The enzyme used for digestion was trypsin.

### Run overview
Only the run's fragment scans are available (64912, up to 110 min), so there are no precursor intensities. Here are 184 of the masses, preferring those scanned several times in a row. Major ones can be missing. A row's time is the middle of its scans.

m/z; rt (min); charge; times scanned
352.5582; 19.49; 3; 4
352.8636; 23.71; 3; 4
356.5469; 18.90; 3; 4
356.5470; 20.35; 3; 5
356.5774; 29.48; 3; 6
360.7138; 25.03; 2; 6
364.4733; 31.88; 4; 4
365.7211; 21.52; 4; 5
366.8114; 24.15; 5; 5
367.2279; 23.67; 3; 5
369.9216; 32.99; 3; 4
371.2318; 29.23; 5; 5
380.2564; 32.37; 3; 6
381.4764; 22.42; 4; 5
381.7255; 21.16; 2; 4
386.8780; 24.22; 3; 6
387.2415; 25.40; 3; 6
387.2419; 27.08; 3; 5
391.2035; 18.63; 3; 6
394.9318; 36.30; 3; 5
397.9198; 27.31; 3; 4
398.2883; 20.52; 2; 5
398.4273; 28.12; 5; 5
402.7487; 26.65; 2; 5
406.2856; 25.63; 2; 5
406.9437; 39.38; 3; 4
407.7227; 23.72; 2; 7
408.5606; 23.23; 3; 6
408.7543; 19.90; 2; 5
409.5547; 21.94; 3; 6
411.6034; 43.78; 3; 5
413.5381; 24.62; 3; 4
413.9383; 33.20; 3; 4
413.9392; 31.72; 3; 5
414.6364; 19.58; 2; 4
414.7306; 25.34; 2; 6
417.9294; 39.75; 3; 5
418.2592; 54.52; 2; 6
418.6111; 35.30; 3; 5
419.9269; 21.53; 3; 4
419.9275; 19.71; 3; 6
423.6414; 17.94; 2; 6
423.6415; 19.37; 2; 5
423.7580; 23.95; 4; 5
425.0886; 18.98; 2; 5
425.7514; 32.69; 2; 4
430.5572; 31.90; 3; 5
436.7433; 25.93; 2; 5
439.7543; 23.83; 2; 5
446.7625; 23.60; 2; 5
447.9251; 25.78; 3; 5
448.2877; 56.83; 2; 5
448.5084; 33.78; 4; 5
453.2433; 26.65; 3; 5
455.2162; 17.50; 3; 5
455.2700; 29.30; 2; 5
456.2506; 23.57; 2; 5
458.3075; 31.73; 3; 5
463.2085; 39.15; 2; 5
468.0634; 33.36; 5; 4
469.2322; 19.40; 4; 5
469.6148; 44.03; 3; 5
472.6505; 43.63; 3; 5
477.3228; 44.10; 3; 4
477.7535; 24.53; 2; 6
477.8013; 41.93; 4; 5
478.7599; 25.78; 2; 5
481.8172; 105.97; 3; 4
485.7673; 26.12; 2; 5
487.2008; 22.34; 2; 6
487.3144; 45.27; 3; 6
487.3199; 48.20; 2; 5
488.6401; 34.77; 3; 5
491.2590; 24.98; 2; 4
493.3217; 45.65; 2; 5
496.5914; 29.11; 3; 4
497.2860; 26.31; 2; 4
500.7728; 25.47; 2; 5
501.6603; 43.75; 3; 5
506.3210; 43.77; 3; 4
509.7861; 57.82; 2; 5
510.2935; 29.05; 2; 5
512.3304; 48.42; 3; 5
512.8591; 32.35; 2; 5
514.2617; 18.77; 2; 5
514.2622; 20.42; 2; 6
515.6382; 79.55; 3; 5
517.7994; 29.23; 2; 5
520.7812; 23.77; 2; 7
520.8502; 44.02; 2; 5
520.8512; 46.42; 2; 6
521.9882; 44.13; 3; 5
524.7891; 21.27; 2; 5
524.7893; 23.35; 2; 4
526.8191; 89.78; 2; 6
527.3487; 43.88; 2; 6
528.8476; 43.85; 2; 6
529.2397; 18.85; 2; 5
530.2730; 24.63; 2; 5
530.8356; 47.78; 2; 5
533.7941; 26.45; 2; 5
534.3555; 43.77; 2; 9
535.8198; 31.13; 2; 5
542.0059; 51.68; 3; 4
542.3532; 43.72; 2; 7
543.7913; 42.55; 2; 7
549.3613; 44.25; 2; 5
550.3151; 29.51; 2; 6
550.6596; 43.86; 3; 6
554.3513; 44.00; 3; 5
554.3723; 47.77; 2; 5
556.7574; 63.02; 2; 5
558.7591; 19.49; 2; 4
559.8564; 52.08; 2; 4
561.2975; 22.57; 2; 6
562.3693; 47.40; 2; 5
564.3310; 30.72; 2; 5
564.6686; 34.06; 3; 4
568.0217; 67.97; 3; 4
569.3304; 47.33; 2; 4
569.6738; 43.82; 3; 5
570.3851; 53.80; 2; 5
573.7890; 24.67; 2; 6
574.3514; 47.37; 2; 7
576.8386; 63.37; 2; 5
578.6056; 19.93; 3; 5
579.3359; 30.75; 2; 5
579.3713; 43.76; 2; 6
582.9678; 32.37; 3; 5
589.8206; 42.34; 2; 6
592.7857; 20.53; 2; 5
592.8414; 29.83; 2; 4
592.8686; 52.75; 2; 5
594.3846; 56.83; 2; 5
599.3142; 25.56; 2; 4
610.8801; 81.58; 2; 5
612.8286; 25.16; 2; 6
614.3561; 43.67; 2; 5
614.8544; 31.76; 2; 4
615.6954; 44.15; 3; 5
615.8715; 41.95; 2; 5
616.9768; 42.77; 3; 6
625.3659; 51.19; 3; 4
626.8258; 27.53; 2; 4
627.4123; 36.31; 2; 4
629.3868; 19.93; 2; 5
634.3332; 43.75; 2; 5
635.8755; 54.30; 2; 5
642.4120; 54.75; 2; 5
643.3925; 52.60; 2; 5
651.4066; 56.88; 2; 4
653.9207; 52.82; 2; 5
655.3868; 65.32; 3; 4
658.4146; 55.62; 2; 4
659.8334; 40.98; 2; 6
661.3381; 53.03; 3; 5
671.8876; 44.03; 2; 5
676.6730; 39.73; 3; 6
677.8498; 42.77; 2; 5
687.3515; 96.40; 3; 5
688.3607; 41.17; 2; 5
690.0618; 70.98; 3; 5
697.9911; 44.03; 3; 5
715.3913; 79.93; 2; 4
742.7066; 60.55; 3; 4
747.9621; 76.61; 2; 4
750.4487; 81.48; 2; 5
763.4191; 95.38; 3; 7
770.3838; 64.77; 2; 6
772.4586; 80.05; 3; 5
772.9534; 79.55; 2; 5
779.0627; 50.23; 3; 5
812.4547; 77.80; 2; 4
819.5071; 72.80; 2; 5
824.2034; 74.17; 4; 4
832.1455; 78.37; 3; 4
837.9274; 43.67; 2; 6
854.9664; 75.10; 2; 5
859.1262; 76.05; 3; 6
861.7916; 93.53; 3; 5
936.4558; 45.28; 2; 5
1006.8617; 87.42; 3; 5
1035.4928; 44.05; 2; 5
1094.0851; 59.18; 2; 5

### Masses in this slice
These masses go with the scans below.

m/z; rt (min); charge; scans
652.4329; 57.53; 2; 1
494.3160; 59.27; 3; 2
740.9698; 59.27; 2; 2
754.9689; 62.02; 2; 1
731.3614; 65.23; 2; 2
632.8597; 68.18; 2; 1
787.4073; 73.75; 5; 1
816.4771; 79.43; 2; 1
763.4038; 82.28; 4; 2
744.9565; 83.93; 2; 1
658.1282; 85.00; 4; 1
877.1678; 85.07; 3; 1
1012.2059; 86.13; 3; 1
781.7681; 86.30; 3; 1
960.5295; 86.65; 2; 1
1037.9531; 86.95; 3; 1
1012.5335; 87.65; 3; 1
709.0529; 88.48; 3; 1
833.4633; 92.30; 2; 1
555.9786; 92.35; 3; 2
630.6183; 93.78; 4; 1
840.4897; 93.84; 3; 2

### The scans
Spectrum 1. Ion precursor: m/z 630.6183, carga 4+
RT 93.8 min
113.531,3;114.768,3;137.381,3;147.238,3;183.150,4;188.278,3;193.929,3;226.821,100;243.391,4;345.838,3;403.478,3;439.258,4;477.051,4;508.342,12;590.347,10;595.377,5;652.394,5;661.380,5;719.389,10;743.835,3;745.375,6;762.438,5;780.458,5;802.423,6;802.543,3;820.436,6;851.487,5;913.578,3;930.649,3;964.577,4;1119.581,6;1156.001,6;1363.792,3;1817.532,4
Labelled peaks:
mz,ion
508.342,y_2
595.377,y_3
652.394,y_4
780.458,y_6
851.487,y_7
964.577,y_8
590.347,b_3
719.389,b_4
820.436,b_5
1119.581,b_8
762.438,y_6-H2O
802.423,b_5-H2O
Suggested sequence: [+304.2071]-DAVETLEGPLLILAGAGSGK[+304.2071]
Match confidence: firm

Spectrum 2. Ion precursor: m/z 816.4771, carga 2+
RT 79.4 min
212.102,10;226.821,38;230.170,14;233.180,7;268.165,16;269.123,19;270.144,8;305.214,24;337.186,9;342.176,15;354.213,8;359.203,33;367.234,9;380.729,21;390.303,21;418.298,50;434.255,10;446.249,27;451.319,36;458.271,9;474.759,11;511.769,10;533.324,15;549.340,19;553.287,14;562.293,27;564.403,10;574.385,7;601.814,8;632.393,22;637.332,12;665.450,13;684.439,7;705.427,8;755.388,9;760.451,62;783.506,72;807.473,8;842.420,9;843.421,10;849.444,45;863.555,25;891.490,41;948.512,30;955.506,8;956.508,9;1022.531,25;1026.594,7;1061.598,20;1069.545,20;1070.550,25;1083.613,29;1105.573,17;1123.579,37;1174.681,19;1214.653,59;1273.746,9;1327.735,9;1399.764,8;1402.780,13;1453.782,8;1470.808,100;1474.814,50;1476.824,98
Labelled peaks:
mz,ion
359.203,y_3
458.271,y_4
684.439,y_6
783.506,y_7
1026.594,y_10
1083.613,y_11
1214.653,y_12
418.298,b_1
549.340,b_2
849.444,b_6
948.512,b_7
1061.598,b_8
1174.681,b_9
1273.746,b_10
342.176,y_3-NH3
390.303,a_1
807.473,precursor-H2O²⁺
305.214,cleaved tag
Suggested sequence: [+304.2071]-IMGGADVILVPSR
Match confidence: firm
Likely also present: [+304.2071]-YGTESLNPNGLMPTTLK[+304.2071] (3+, m/z 815.45): y_1 451.319, y_2 564.403, y_3 665.450, b_4 755.388, b_5 842.420, y_5 863.555, b_6 955.506, b_7 1069.545

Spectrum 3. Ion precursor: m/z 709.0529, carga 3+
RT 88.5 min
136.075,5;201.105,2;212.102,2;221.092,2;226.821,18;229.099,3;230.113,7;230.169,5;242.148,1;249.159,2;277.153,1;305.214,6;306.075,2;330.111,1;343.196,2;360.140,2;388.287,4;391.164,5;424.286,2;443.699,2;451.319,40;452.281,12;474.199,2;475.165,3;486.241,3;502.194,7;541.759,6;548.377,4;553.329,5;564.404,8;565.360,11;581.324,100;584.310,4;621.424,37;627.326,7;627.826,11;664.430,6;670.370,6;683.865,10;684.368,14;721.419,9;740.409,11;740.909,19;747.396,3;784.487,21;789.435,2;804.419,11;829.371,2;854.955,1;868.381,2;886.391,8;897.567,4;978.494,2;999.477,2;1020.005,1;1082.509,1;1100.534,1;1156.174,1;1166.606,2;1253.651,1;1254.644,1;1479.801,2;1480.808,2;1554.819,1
Labelled peaks:
mz,ion
451.319,y_1
564.404,y_2
621.424,y_3
784.487,y_4
897.567,y_5
452.281,b_1
581.324,b_2
829.371,b_4
886.391,b_5
999.477,b_6
868.381,b_5-H2O
1082.509,b_7-H2O
424.286,a_1
553.329,a_2
212.102,internal-TQ-H2O
221.092,internal-YG
230.113,internal-TQ
242.148,internal-QL
249.159,internal-LY-CO
277.153,internal-LY
306.075,internal-PC[+47.9847]G
343.196,internal-LTQ
136.075,imm Y
305.214,cleaved tag
Suggested sequence: [+304.2071]-FEPC[+47.9847]GLTQLYGLK[+304.2071]
Match confidence: good

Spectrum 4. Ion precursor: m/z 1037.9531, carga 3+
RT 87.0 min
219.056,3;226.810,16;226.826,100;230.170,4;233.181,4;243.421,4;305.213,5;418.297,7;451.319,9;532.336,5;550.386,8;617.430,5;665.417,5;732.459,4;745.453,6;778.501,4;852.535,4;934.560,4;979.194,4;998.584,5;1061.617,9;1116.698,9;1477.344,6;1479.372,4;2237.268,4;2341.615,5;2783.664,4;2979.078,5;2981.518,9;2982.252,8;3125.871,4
Labelled peaks:
mz,ion
451.319,y_1
550.386,y_2
665.417,y_3
778.501,y_4
1116.698,y_7
418.297,b_1
532.336,b_2
732.459,b_4
1061.617,b_7
852.535,b_10²⁺
998.584,b_12²⁺
617.430,a_3
305.213,cleaved tag
Suggested sequence: [+304.2071]-INISSIEPLK[+304.2071]YEPIQIDVK[+304.2071]
Match confidence: firm

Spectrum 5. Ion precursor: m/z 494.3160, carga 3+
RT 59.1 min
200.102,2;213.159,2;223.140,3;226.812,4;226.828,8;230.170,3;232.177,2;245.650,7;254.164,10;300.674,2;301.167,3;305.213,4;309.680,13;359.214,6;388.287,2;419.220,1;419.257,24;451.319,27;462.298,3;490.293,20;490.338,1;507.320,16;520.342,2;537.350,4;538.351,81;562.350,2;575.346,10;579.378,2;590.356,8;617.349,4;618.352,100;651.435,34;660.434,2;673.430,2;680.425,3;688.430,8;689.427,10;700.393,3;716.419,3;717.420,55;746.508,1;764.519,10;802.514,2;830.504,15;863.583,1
Labelled peaks:
mz,ion
451.319,y_1
538.351,y_2
651.435,y_3
764.519,y_4
863.583,y_5
419.257,b_1
490.293,b_2
618.352,b_3
717.420,b_4
830.504,b_5
520.342,y_2-H2O
746.508,y_4-H2O
700.393,b_4-NH3
462.298,a_2
590.356,a_3
689.427,a_4
802.514,a_5
200.102,internal-AQ
213.159,internal-VL
305.213,cleaved tag
Suggested sequence: [+304.2071]-NAQVLISK[+304.2071]
Match confidence: firm

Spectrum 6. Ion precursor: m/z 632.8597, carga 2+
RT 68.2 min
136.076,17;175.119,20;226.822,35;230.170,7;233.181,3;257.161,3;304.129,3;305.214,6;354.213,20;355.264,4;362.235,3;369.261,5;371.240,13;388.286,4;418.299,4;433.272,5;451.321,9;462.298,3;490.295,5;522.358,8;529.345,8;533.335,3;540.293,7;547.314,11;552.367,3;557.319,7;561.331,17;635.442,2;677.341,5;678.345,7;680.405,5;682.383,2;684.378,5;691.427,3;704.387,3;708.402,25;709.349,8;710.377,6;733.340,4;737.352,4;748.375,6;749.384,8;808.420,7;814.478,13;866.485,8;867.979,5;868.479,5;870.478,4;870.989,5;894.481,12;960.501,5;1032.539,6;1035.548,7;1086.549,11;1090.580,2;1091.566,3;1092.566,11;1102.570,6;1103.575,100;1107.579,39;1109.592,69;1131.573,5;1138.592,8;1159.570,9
Labelled peaks:
mz,ion
175.119,y_1
371.240,y_3
557.319,y_4
704.387,y_5
362.235,b_1
490.295,b_2
561.331,b_3
708.402,b_4
894.481,b_5
257.161,y_2-NH3
354.213,y_3-NH3
540.293,y_4-NH3
462.298,a_2
533.335,a_3
680.405,a_4
866.485,a_5
305.214,cleaved tag
Suggested sequence: [+304.2071]-GQAFWPVR
Match confidence: firm

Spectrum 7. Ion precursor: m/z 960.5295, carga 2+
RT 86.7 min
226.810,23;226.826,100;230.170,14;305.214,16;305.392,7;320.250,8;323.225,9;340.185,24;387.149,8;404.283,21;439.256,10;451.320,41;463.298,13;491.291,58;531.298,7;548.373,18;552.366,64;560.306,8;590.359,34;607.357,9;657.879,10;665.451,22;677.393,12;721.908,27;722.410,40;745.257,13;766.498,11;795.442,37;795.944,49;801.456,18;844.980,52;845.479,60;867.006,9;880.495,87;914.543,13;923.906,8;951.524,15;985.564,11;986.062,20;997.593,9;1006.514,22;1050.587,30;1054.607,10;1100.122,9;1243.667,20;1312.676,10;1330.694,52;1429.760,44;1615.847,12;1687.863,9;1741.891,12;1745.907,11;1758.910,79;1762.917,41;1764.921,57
Labelled peaks:
mz,ion
560.306,y_5
801.456,y_7
914.543,y_8
1243.667,y_11
1330.694,y_12
1429.760,y_13
491.291,b_1
590.359,b_2
677.393,b_3
1006.514,b_6
1745.907,b_13
1312.676,y_12-H2O
1615.847,b_12-NH3
463.298,a_1
951.524,precursor-H2O²⁺
305.214,cleaved tag
Suggested sequence: [+304.2071]-WVSAEEILQASNLR
Match confidence: firm

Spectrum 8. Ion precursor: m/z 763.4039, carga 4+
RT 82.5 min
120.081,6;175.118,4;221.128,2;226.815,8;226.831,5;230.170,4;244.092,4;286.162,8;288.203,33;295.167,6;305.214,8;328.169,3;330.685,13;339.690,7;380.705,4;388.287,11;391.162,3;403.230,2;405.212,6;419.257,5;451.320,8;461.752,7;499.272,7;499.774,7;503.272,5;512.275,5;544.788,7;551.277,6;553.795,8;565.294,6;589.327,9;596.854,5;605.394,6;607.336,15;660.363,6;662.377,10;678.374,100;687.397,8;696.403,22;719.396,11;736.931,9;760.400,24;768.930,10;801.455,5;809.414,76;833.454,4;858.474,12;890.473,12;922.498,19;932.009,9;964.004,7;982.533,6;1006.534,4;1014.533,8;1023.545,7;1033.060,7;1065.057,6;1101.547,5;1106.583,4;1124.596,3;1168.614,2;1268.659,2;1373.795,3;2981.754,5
Labelled peaks:
mz,ion
175.118,y_1
288.203,y_2
403.230,y_3
760.400,y_6
380.705,y_6²⁺
596.854,y_7²⁺
662.377,y_8²⁺
719.396,y_9²⁺
768.930,y_10²⁺
833.454,y_11²⁺
890.473,y_12²⁺
964.004,y_13²⁺
1014.533,y_14²⁺
1065.057,y_15²⁺
419.257,b_1
607.336,b_3
678.374,b_4
809.414,b_5
922.498,b_6
1023.545,b_7
1124.596,b_8
696.403,y_6-CH4SO
1373.795,y_9-CH4SO
687.397,y_9-CH4SO²⁺
736.931,y_10-CH4SO²⁺
801.455,y_11-CH4SO²⁺
858.474,y_12-CH4SO²⁺
932.009,y_13-CH4SO²⁺
982.533,y_14-CH4SO²⁺
1033.060,y_15-CH4SO²⁺
589.327,b_3-H2O
660.363,b_4-H2O
1106.583,b_8-H2O
244.092,internal-NE
391.162,internal-FNE
120.081,imm F
305.214,cleaved tag
Suggested sequence: [+304.2071]-NSTAMLTTFNEVNMK[+304.2071]PIM[+15.9949]DLR
Match confidence: firm

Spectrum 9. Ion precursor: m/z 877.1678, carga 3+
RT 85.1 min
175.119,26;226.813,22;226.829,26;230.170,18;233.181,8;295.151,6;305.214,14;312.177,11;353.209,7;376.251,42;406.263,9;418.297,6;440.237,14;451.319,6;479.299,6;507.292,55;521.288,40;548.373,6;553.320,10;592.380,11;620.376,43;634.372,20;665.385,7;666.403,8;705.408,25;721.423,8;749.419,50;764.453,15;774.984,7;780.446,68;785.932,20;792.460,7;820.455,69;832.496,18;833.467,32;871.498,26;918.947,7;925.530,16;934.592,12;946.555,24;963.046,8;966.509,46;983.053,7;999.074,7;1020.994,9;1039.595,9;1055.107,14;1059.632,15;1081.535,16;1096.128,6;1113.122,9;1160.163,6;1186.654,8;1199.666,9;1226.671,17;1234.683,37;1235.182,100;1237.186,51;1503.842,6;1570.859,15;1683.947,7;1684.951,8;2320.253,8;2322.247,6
Labelled peaks:
mz,ion
175.119,y_1
312.177,y_2
440.237,y_3
553.320,y_4
666.403,y_5
780.446,y_6
966.509,y_8
1081.535,y_9
1570.859,y_11
785.932,y_11²⁺
1683.947,y_12
963.046,y_14²⁺
1055.107,y_16²⁺
406.263,b_1
521.288,b_2
634.372,b_3
705.408,b_4
833.467,b_5
946.555,b_6
1059.632,b_7
774.984,b_9²⁺
832.496,b_10²⁺
925.530,b_12²⁺
295.151,y_2-NH3
871.498,precursor-NH3³⁺
305.214,cleaved tag
1684.951,y_12 M+1
Suggested sequence: [+304.2071]-TDIAQLLGK[+304.2071]DADNLLQHR
Match confidence: firm

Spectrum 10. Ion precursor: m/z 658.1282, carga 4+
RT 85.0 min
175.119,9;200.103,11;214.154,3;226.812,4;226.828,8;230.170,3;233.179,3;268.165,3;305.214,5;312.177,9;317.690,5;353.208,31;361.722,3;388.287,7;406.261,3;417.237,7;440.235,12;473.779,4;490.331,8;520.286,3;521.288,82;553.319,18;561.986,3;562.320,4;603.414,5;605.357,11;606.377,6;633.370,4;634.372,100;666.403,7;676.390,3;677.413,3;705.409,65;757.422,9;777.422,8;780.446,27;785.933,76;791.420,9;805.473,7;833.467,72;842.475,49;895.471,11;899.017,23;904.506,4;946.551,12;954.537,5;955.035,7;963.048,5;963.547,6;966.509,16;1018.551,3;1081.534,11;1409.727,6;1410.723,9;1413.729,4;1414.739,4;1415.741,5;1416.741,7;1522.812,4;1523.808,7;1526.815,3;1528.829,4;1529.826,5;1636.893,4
Same neutral mass as scan 9, in a different charge state and at about the same time. Shared peaks include that scan's y_3, y_4, y_5, y_6, y_8, y_9, y_11²⁺ and y_14²⁺.
Labelled peaks:
mz,ion
175.119,y_1
312.177,y_2
440.235,y_3
553.319,y_4
666.403,y_5
780.446,y_6
895.471,y_7
966.509,y_8
1081.534,y_9
757.422,y_10²⁺
785.933,y_11²⁺
842.475,y_12²⁺
561.986,y_12³⁺
899.017,y_13²⁺
963.048,y_14²⁺
406.261,b_1
521.288,b_2
634.372,b_3
705.409,b_4
833.467,b_5
946.551,b_6
777.422,y_11-NH3²⁺
954.537,y_14-NH3²⁺
606.377,a_3
677.413,a_4
805.473,a_5
200.103,internal-AQ
490.331,internal-GK[+304.2071]
603.414,internal-LGK[+304.2071]
605.357,internal-GK[+304.2071]D
676.390,internal-GK[+304.2071]DA
305.214,cleaved tag
562.320,y_12³⁺ M+1
955.035,y_14-NH3²⁺ M+1
963.547,y_14²⁺ M+1
Suggested sequence: [+304.2071]-TDIAQLLGK[+304.2071]DADNLLQHR
Match confidence: firm

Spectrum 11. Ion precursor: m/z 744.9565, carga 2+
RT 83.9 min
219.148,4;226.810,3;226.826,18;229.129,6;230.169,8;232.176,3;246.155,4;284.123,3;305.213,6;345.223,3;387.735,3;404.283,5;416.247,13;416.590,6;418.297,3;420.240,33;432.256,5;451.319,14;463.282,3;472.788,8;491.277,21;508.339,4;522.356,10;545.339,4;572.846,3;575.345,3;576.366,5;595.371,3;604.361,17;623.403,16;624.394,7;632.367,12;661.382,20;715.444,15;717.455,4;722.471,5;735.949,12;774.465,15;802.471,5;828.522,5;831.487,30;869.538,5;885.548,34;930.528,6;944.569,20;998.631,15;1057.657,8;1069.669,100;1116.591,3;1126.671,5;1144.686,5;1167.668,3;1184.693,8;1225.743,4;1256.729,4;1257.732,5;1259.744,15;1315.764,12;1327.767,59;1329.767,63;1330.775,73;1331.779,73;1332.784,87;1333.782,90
Labelled peaks:
mz,ion
246.155,y_2
345.223,y_3
432.256,y_4
545.339,y_5
715.444,y_7
828.522,y_8
885.548,y_9
998.631,y_10
1069.669,y_11
420.240,b_1
491.277,b_2
604.361,b_3
661.382,b_4
774.465,b_5
831.487,b_6
944.569,b_7
1057.657,b_8
1144.686,b_9
229.129,y_2-NH3
1126.671,b_9-H2O
1225.743,b_10-H2O
463.282,a_2
576.366,a_3
735.949,precursor-H2O²⁺
305.213,cleaved tag
Suggested sequence: [+304.2071]-DAIGIGLLSVAR
Match confidence: firm

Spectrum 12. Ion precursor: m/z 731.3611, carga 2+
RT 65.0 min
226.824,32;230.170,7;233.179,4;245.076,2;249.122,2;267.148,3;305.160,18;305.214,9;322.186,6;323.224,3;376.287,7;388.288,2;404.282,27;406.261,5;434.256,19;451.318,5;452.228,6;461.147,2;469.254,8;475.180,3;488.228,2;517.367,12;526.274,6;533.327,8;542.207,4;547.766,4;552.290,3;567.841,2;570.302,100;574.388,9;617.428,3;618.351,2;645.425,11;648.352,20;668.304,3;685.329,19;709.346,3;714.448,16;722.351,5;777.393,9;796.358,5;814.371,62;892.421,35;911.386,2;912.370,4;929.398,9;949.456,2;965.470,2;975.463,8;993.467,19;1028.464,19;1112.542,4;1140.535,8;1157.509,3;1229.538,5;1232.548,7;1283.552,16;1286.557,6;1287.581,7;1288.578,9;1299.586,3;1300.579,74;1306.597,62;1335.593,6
Labelled peaks:
mz,ion
322.186,y_2
469.254,y_3
570.302,y_4
685.329,y_5
814.371,y_6
929.398,y_7
1028.464,y_8
434.256,b_1
533.327,b_2
648.352,b_3
777.393,b_4
892.421,b_5
993.467,b_6
1140.535,b_7
305.160,y_2-NH3
452.228,y_3-NH3
552.290,y_4-H2O
668.304,y_5-NH3
796.358,y_6-H2O
911.386,y_7-H2O
912.370,y_7-NH3
975.463,b_6-H2O
406.261,a_1
965.470,a_6
1112.542,a_7
722.351,precursor-H2O²⁺
245.076,internal-DE
249.122,internal-TF
461.147,internal-DEDT
305.214,cleaved tag
Suggested sequence: [+304.2071]-EVDEDTFFR
Match confidence: firm

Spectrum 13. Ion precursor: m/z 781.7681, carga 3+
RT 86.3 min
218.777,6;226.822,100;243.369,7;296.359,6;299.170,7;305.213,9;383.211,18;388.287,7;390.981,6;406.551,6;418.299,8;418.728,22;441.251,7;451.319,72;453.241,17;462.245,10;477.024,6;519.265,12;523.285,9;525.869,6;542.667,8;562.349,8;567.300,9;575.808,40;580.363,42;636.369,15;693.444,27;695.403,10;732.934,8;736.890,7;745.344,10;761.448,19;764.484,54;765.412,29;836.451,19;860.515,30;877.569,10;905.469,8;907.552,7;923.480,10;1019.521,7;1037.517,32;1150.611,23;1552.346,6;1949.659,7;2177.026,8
Labelled peaks:
mz,ion
451.319,y_1
580.363,y_2
693.444,y_3
764.484,y_4
877.569,y_5
523.285,b_2
636.369,b_3
765.412,b_4
836.451,b_5
923.480,b_6
1037.517,b_7
1150.611,b_8
562.349,y_2-H2O
905.469,b_6-H2O
1019.521,b_7-H2O
299.170,internal-GQI
305.213,cleaved tag
Suggested sequence: [+304.2071]-MSIEASNLMGQIALEK[+304.2071]
Match confidence: firm

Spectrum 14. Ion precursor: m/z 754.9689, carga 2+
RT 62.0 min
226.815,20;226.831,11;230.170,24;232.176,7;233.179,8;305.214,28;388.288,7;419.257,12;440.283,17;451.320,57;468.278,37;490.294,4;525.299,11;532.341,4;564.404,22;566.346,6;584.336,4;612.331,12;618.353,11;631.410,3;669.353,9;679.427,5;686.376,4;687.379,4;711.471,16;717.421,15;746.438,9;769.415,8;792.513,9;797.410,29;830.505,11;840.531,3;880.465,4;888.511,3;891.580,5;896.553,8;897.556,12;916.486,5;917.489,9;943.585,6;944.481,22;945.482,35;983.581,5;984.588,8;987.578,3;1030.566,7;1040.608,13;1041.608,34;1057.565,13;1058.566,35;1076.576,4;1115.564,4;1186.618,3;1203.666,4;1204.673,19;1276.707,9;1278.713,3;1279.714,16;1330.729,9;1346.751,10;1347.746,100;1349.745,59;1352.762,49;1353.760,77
Against scan 5, this peptide measures about 28.00 Da heavier. Shared peaks include that scan's b_1, b_2, b_3, b_4, b_5 and y_1. Moved by the same mass: that scan's y_2 to 566.346, y_3 to 679.427, y_4 to 792.513, y_5 to 891.580.
Labelled peaks:
mz,ion
451.320,y_1
566.346,y_2
679.427,y_3
792.513,y_4
891.580,y_5
419.257,b_1
490.294,b_2
618.353,b_3
717.421,b_4
830.505,b_5
943.585,b_6
1040.608,b_7-H2O
305.214,cleaved tag
Suggested sequence: [+304.2071]-NAQVLIS[+27.9949]K[+304.2071]
Match confidence: good

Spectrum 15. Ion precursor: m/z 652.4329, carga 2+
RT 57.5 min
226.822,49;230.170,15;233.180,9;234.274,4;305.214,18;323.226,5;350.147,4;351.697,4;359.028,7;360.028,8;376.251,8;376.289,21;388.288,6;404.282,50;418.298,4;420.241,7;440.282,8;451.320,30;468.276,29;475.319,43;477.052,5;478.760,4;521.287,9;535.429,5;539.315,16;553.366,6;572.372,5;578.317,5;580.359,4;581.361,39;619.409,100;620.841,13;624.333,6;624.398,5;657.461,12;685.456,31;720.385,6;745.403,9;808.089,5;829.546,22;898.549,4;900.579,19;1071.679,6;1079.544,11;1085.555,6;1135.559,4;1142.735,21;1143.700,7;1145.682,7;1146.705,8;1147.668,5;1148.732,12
Labelled peaks:
mz,ion
451.320,y_1
619.409,y_3
829.546,y_5
900.579,y_6
404.282,b_1
475.319,b_2
572.372,b_3
685.456,b_4
376.289,a_1
657.461,a_4
305.214,cleaved tag
Suggested sequence: [+304.2071]-VAPIPAK[+304.2071]
Match confidence: good

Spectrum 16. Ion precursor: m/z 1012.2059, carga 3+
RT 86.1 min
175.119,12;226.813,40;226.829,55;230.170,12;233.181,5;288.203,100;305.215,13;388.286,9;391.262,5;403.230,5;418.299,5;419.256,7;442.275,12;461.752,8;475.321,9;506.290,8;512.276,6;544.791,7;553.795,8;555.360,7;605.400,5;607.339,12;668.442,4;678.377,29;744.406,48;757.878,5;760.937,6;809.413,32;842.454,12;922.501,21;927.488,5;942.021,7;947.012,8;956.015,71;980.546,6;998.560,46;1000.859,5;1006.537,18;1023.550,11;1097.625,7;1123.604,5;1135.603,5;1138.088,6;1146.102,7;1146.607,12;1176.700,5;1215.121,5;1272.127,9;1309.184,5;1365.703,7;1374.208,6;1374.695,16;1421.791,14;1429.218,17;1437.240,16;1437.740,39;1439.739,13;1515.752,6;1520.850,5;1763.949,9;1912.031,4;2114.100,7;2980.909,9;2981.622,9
Relative to scan 8, the neutral mass is about 15.99 Da lighter. The peaks in common include scan 8's b_3, b_4, b_5, b_6, b_7, y_1, y_2 and y_3. Moved by the same mass, divided by the ion's charge: scan 8's y_6 to 744.406, y_10²⁺ to 760.937, y_13²⁺ to 956.015, y_14²⁺ to 1006.537.
Labelled peaks:
mz,ion
175.119,y_1
288.203,y_2
403.230,y_3
744.406,y_6
1176.700,y_7
1421.791,y_9
1520.850,y_10
760.937,y_10²⁺
1763.949,y_12
956.015,y_13²⁺
1006.537,y_14²⁺
419.256,b_1
506.290,b_2
607.339,b_3
678.377,b_4
809.413,b_5
922.501,b_6
1023.550,b_7
1146.102,b_15²⁺
1374.208,b_19²⁺
947.012,y_13-H2O²⁺
1365.703,b_19-NH3²⁺
391.262,a_1
305.215,cleaved tag
1146.607,b_15²⁺ M+1
Suggested sequence: [+304.2071]-NSTAMLTTFNEVNMK[+304.2071]PIMDLR
Match confidence: firm

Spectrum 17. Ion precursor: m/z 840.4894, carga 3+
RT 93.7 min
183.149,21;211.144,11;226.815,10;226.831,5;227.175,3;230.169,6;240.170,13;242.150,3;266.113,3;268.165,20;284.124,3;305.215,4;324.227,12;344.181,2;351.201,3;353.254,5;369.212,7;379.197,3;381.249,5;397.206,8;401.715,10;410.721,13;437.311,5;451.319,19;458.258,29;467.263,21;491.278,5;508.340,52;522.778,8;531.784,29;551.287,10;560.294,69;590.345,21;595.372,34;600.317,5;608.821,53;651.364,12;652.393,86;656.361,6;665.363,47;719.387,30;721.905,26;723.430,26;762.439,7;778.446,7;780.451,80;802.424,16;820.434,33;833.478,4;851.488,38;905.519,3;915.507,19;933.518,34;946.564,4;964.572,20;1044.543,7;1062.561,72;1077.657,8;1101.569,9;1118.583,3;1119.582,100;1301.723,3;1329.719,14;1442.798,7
Same neutral mass as scan 1, in a different charge state and at about the same time. The peaks in common include scan 1's b_5, b_8, y_2, y_3, y_4, y_6, y_7 and y_8.
Labelled peaks:
mz,ion
451.319,y_1
508.340,y_2
595.372,y_3
652.393,y_4
723.430,y_5
780.451,y_6
851.488,y_7
964.572,y_8
1077.657,y_9
491.278,b_2
590.345,b_3
719.387,b_4
820.434,b_5
933.518,b_6
1062.561,b_7
1119.582,b_8
1329.719,b_10
1442.798,b_11
762.439,y_6-H2O
833.478,y_7-H2O
946.564,y_8-H2O
802.424,b_5-H2O
915.507,b_6-H2O
1044.543,b_7-H2O
1101.569,b_8-H2O
905.519,a_6
1301.723,a_10
183.149,internal-PL-CO
211.144,internal-PL
227.175,internal-LL
242.150,internal-LAG
266.113,internal-EGP-H2O
268.165,internal-GPL
284.124,internal-EGP
324.227,internal-PLL
344.181,internal-ETL
381.249,internal-GPLL
397.206,internal-LEGP
437.311,internal-PLLI
305.215,cleaved tag
Suggested sequence: [+304.2071]-DAVETLEGPLLILAGAGSGK[+304.2071]
Match confidence: firm

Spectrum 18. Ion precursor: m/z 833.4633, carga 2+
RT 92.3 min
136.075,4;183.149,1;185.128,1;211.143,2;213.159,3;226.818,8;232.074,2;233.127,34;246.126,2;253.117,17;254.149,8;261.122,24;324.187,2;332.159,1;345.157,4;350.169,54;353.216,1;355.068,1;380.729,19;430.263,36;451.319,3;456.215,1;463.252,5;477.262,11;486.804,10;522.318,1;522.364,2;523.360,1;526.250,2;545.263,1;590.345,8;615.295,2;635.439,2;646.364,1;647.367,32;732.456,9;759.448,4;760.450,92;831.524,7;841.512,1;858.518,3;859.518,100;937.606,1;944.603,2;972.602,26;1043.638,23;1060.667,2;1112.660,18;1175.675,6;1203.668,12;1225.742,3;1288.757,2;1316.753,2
Labelled peaks:
mz,ion
253.117,y_2
350.169,y_3
463.252,y_4
477.262,b_2
590.345,b_3
647.367,b_4
760.450,b_5
859.518,b_6
972.602,b_7
1043.638,b_8
1203.668,b_9
1316.753,b_10
332.159,y_3-H2O
841.512,b_6-H2O
732.456,a_5
831.524,a_6
944.603,a_7
1175.675,a_9
1288.757,a_10
183.149,internal-LP-CO
185.128,internal-IA
211.143,internal-LP
213.159,internal-LV
232.074,internal-AC[+57.0215]
233.127,internal-PY-CO
261.122,internal-PY
345.157,internal-IAC[+57.0215]
136.075,imm Y
Suggested sequence: [+304.2071]-GDLGLVIAC[+57.0215]LPYA
Match confidence: firm

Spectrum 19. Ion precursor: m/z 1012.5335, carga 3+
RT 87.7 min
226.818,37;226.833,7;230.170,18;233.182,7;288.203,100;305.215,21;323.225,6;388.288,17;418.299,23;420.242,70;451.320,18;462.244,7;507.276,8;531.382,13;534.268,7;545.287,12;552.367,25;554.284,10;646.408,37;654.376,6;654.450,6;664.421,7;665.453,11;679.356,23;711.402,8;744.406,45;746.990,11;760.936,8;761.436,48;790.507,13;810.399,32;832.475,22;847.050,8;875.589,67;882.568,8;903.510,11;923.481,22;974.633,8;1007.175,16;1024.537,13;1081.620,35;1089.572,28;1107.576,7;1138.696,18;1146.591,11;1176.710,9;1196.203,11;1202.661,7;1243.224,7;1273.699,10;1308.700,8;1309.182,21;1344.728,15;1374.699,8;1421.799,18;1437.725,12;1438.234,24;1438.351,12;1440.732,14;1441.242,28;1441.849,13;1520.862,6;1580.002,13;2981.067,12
Relative to scan 16, this peptide measures about 0.98 Da heavier. Shared peaks include that scan's y_2, y_6, y_7, y_9, y_10 and y_10²⁺. Moved by the same mass: scan 16's b_1 to 420.242, b_2 to 507.276, b_4 to 679.356, b_5 to 810.399, b_6 to 923.481.
Labelled peaks:
mz,ion
288.203,y_2
534.268,y_4
744.406,y_6
1176.710,y_7
654.376,y_8²⁺
1421.799,y_9
711.402,y_9²⁺
1520.862,y_10
760.936,y_10²⁺
420.242,b_1
507.276,b_2
679.356,b_4
810.399,b_5
923.481,b_6
1024.537,b_7
1146.591,b_15²⁺
1374.699,b_19²⁺
1107.576,b_8-H2O
305.215,cleaved tag
Suggested sequence: [+304.2071]-N[+0.9840]STAMLTTFNEVNMK[+304.2071]PIMDLR
Match confidence: firm

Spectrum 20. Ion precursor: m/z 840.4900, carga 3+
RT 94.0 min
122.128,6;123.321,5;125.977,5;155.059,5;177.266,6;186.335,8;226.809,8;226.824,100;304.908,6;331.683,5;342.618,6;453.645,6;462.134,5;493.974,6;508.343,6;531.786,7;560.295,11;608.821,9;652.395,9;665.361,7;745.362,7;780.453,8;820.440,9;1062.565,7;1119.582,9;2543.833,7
The same precursor as scan 17 and at about the same time. Recurring here: that scan's b_5, b_7, b_8, y_2, y_4 and y_6.
Labelled peaks:
mz,ion
508.343,y_2
652.395,y_4
780.453,y_6
820.440,b_5
1062.565,b_7
1119.582,b_8
Suggested sequence: [+304.2071]-DAVETLEGPLLILAGAGSGK[+304.2071]
Match confidence: good

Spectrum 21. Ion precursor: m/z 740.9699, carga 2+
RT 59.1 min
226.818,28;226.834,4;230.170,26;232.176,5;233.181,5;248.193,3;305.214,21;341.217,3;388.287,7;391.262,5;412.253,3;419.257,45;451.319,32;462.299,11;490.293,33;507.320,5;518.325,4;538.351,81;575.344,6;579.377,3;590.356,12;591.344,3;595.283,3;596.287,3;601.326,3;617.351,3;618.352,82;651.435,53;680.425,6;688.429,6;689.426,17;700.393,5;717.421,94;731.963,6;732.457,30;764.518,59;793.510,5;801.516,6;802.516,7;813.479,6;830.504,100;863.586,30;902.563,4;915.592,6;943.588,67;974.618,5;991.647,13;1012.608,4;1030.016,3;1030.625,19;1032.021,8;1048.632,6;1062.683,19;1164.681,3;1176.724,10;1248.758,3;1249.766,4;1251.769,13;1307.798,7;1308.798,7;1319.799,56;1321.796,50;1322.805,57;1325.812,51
Same neutral mass as scan 5, at another charge and at about the same time. Recurring here: scan 5's b_3, b_4, b_5, y_1, y_2, y_3, y_4 and y_5.
Labelled peaks:
mz,ion
451.319,y_1
538.351,y_2
651.435,y_3
764.518,y_4
863.586,y_5
991.647,y_6
1062.683,y_7
419.257,b_1
490.293,b_2
618.352,b_3
717.421,b_4
830.504,b_5
943.588,b_6
1030.625,b_7
974.618,y_6-NH3
601.326,b_3-NH3
700.393,b_4-NH3
813.479,b_5-NH3
1012.608,b_7-H2O
391.262,a_1
462.299,a_2
590.356,a_3
689.426,a_4
915.592,a_6
731.963,precursor-H2O²⁺
732.457,precursor-NH3²⁺
341.217,internal-QVL
412.253,internal-AQVL
305.214,cleaved tag
Suggested sequence: [+304.2071]-NAQVLISK[+304.2071]
Match confidence: firm

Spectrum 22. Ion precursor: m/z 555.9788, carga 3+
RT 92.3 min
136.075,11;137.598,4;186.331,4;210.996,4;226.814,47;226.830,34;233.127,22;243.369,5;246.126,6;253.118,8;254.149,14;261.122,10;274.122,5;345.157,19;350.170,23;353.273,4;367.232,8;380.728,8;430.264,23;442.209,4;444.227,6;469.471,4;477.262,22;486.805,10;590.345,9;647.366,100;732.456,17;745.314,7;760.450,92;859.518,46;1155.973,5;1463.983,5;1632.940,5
Same neutral mass as scan 18, at another charge and at about the same time. Shared peaks include that scan's b_2, b_3, b_4, b_5, b_6, y_2 and y_3.
Labelled peaks:
mz,ion
253.118,y_2
350.170,y_3
477.262,b_2
590.345,b_3
647.366,b_4
760.450,b_5
859.518,b_6
732.456,a_5
233.127,internal-PY-CO
246.126,internal-C[+57.0215]L-CO
261.122,internal-PY
274.122,internal-C[+57.0215]L
345.157,internal-IAC[+57.0215]
442.209,internal-AC[+57.0215]LP
444.227,internal-VIAC[+57.0215]
136.075,imm Y
Suggested sequence: [+304.2071]-GDLGLVIAC[+57.0215]LPYA
Match confidence: firm

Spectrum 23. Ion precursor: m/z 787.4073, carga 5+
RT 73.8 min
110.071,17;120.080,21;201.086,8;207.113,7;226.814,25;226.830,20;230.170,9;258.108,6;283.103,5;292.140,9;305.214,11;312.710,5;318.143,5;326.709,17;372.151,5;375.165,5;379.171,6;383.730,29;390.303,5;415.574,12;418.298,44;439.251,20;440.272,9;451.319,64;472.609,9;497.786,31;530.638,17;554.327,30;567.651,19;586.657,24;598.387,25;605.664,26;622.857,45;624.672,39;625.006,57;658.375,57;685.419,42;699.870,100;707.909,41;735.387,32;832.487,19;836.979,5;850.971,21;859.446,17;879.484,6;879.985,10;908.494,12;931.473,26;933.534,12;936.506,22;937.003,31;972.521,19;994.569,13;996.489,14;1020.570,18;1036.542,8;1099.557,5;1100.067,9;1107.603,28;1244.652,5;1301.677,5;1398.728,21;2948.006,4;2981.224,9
Labelled peaks:
mz,ion
451.319,y_1
598.387,y_2
685.419,y_3
832.487,y_4
933.534,y_5
1020.570,y_6
1107.603,y_7
1244.652,y_8
1301.677,y_9
1398.728,y_10
699.870,y_10²⁺
735.387,y_11²⁺
859.446,y_13²⁺
931.473,y_15²⁺
418.298,b_1
326.709,b_3²⁺
383.730,b_4²⁺
440.272,b_5²⁺
994.569,b_6
497.786,b_6²⁺
554.327,b_7²⁺
622.857,b_8²⁺
415.574,b_8³⁺
658.375,b_9²⁺
439.251,b_9³⁺
707.909,b_10²⁺
850.971,b_13²⁺
567.651,b_13³⁺
879.484,b_14²⁺
586.657,b_14³⁺
605.664,b_15³⁺
936.506,b_16²⁺
624.672,b_16³⁺
1036.542,b_18²⁺
1099.557,b_20-H2O²⁺
1100.067,b_20-NH3²⁺
390.303,a_1
201.086,internal-AE
258.108,internal-GAE
292.140,internal-PGH
379.171,internal-PGHS
110.071,imm H
120.080,imm F
305.214,cleaved tag
625.006,b_16³⁺ M+1
879.985,b_14²⁺ M+1
937.003,b_16²⁺ M+1
Suggested sequence: [+304.2071]-LPHNIDLHAVTGQGGGAEGSFTAPGHSSTFSFK[+304.2071]
Match confidence: firm

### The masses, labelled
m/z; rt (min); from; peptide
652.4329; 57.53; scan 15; [+304.2071]-VAPIPAK[+304.2071]
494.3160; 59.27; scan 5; [+304.2071]-NAQVLISK[+304.2071]
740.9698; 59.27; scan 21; [+304.2071]-NAQVLISK[+304.2071]
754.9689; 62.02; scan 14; [+304.2071]-NAQVLIS[+27.9949]K[+304.2071]
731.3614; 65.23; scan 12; [+304.2071]-EVDEDTFFR
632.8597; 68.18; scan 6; [+304.2071]-GQAFWPVR
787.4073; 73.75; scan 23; [+304.2071]-LPHNIDLHAVTGQGGGAEGSFTAPGHSSTFSFK[+304.2071]
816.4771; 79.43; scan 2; [+304.2071]-IMGGADVILVPSR
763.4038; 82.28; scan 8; [+304.2071]-NSTAMLTTFNEVNMK[+304.2071]PIM[+15.9949]DLR
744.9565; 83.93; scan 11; [+304.2071]-DAIGIGLLSVAR
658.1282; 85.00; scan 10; [+304.2071]-TDIAQLLGK[+304.2071]DADNLLQHR
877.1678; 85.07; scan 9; [+304.2071]-TDIAQLLGK[+304.2071]DADNLLQHR
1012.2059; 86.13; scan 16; [+304.2071]-NSTAMLTTFNEVNMK[+304.2071]PIMDLR
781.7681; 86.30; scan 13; [+304.2071]-MSIEASNLMGQIALEK[+304.2071]
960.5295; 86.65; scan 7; [+304.2071]-WVSAEEILQASNLR
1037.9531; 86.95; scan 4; [+304.2071]-INISSIEPLK[+304.2071]YEPIQIDVK[+304.2071]
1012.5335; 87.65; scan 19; [+304.2071]-N[+0.9840]STAMLTTFNEVNMK[+304.2071]PIMDLR
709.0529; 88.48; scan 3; [+304.2071]-FEPC[+47.9847]GLTQLYGLK[+304.2071]
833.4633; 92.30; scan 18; [+304.2071]-GDLGLVIAC[+57.0215]LPYA
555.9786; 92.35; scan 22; [+304.2071]-GDLGLVIAC[+57.0215]LPYA
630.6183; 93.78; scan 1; [+304.2071]-DAVETLEGPLLILAGAGSGK[+304.2071]
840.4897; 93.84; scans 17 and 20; [+304.2071]-DAVETLEGPLLILAGAGSGK[+304.2071]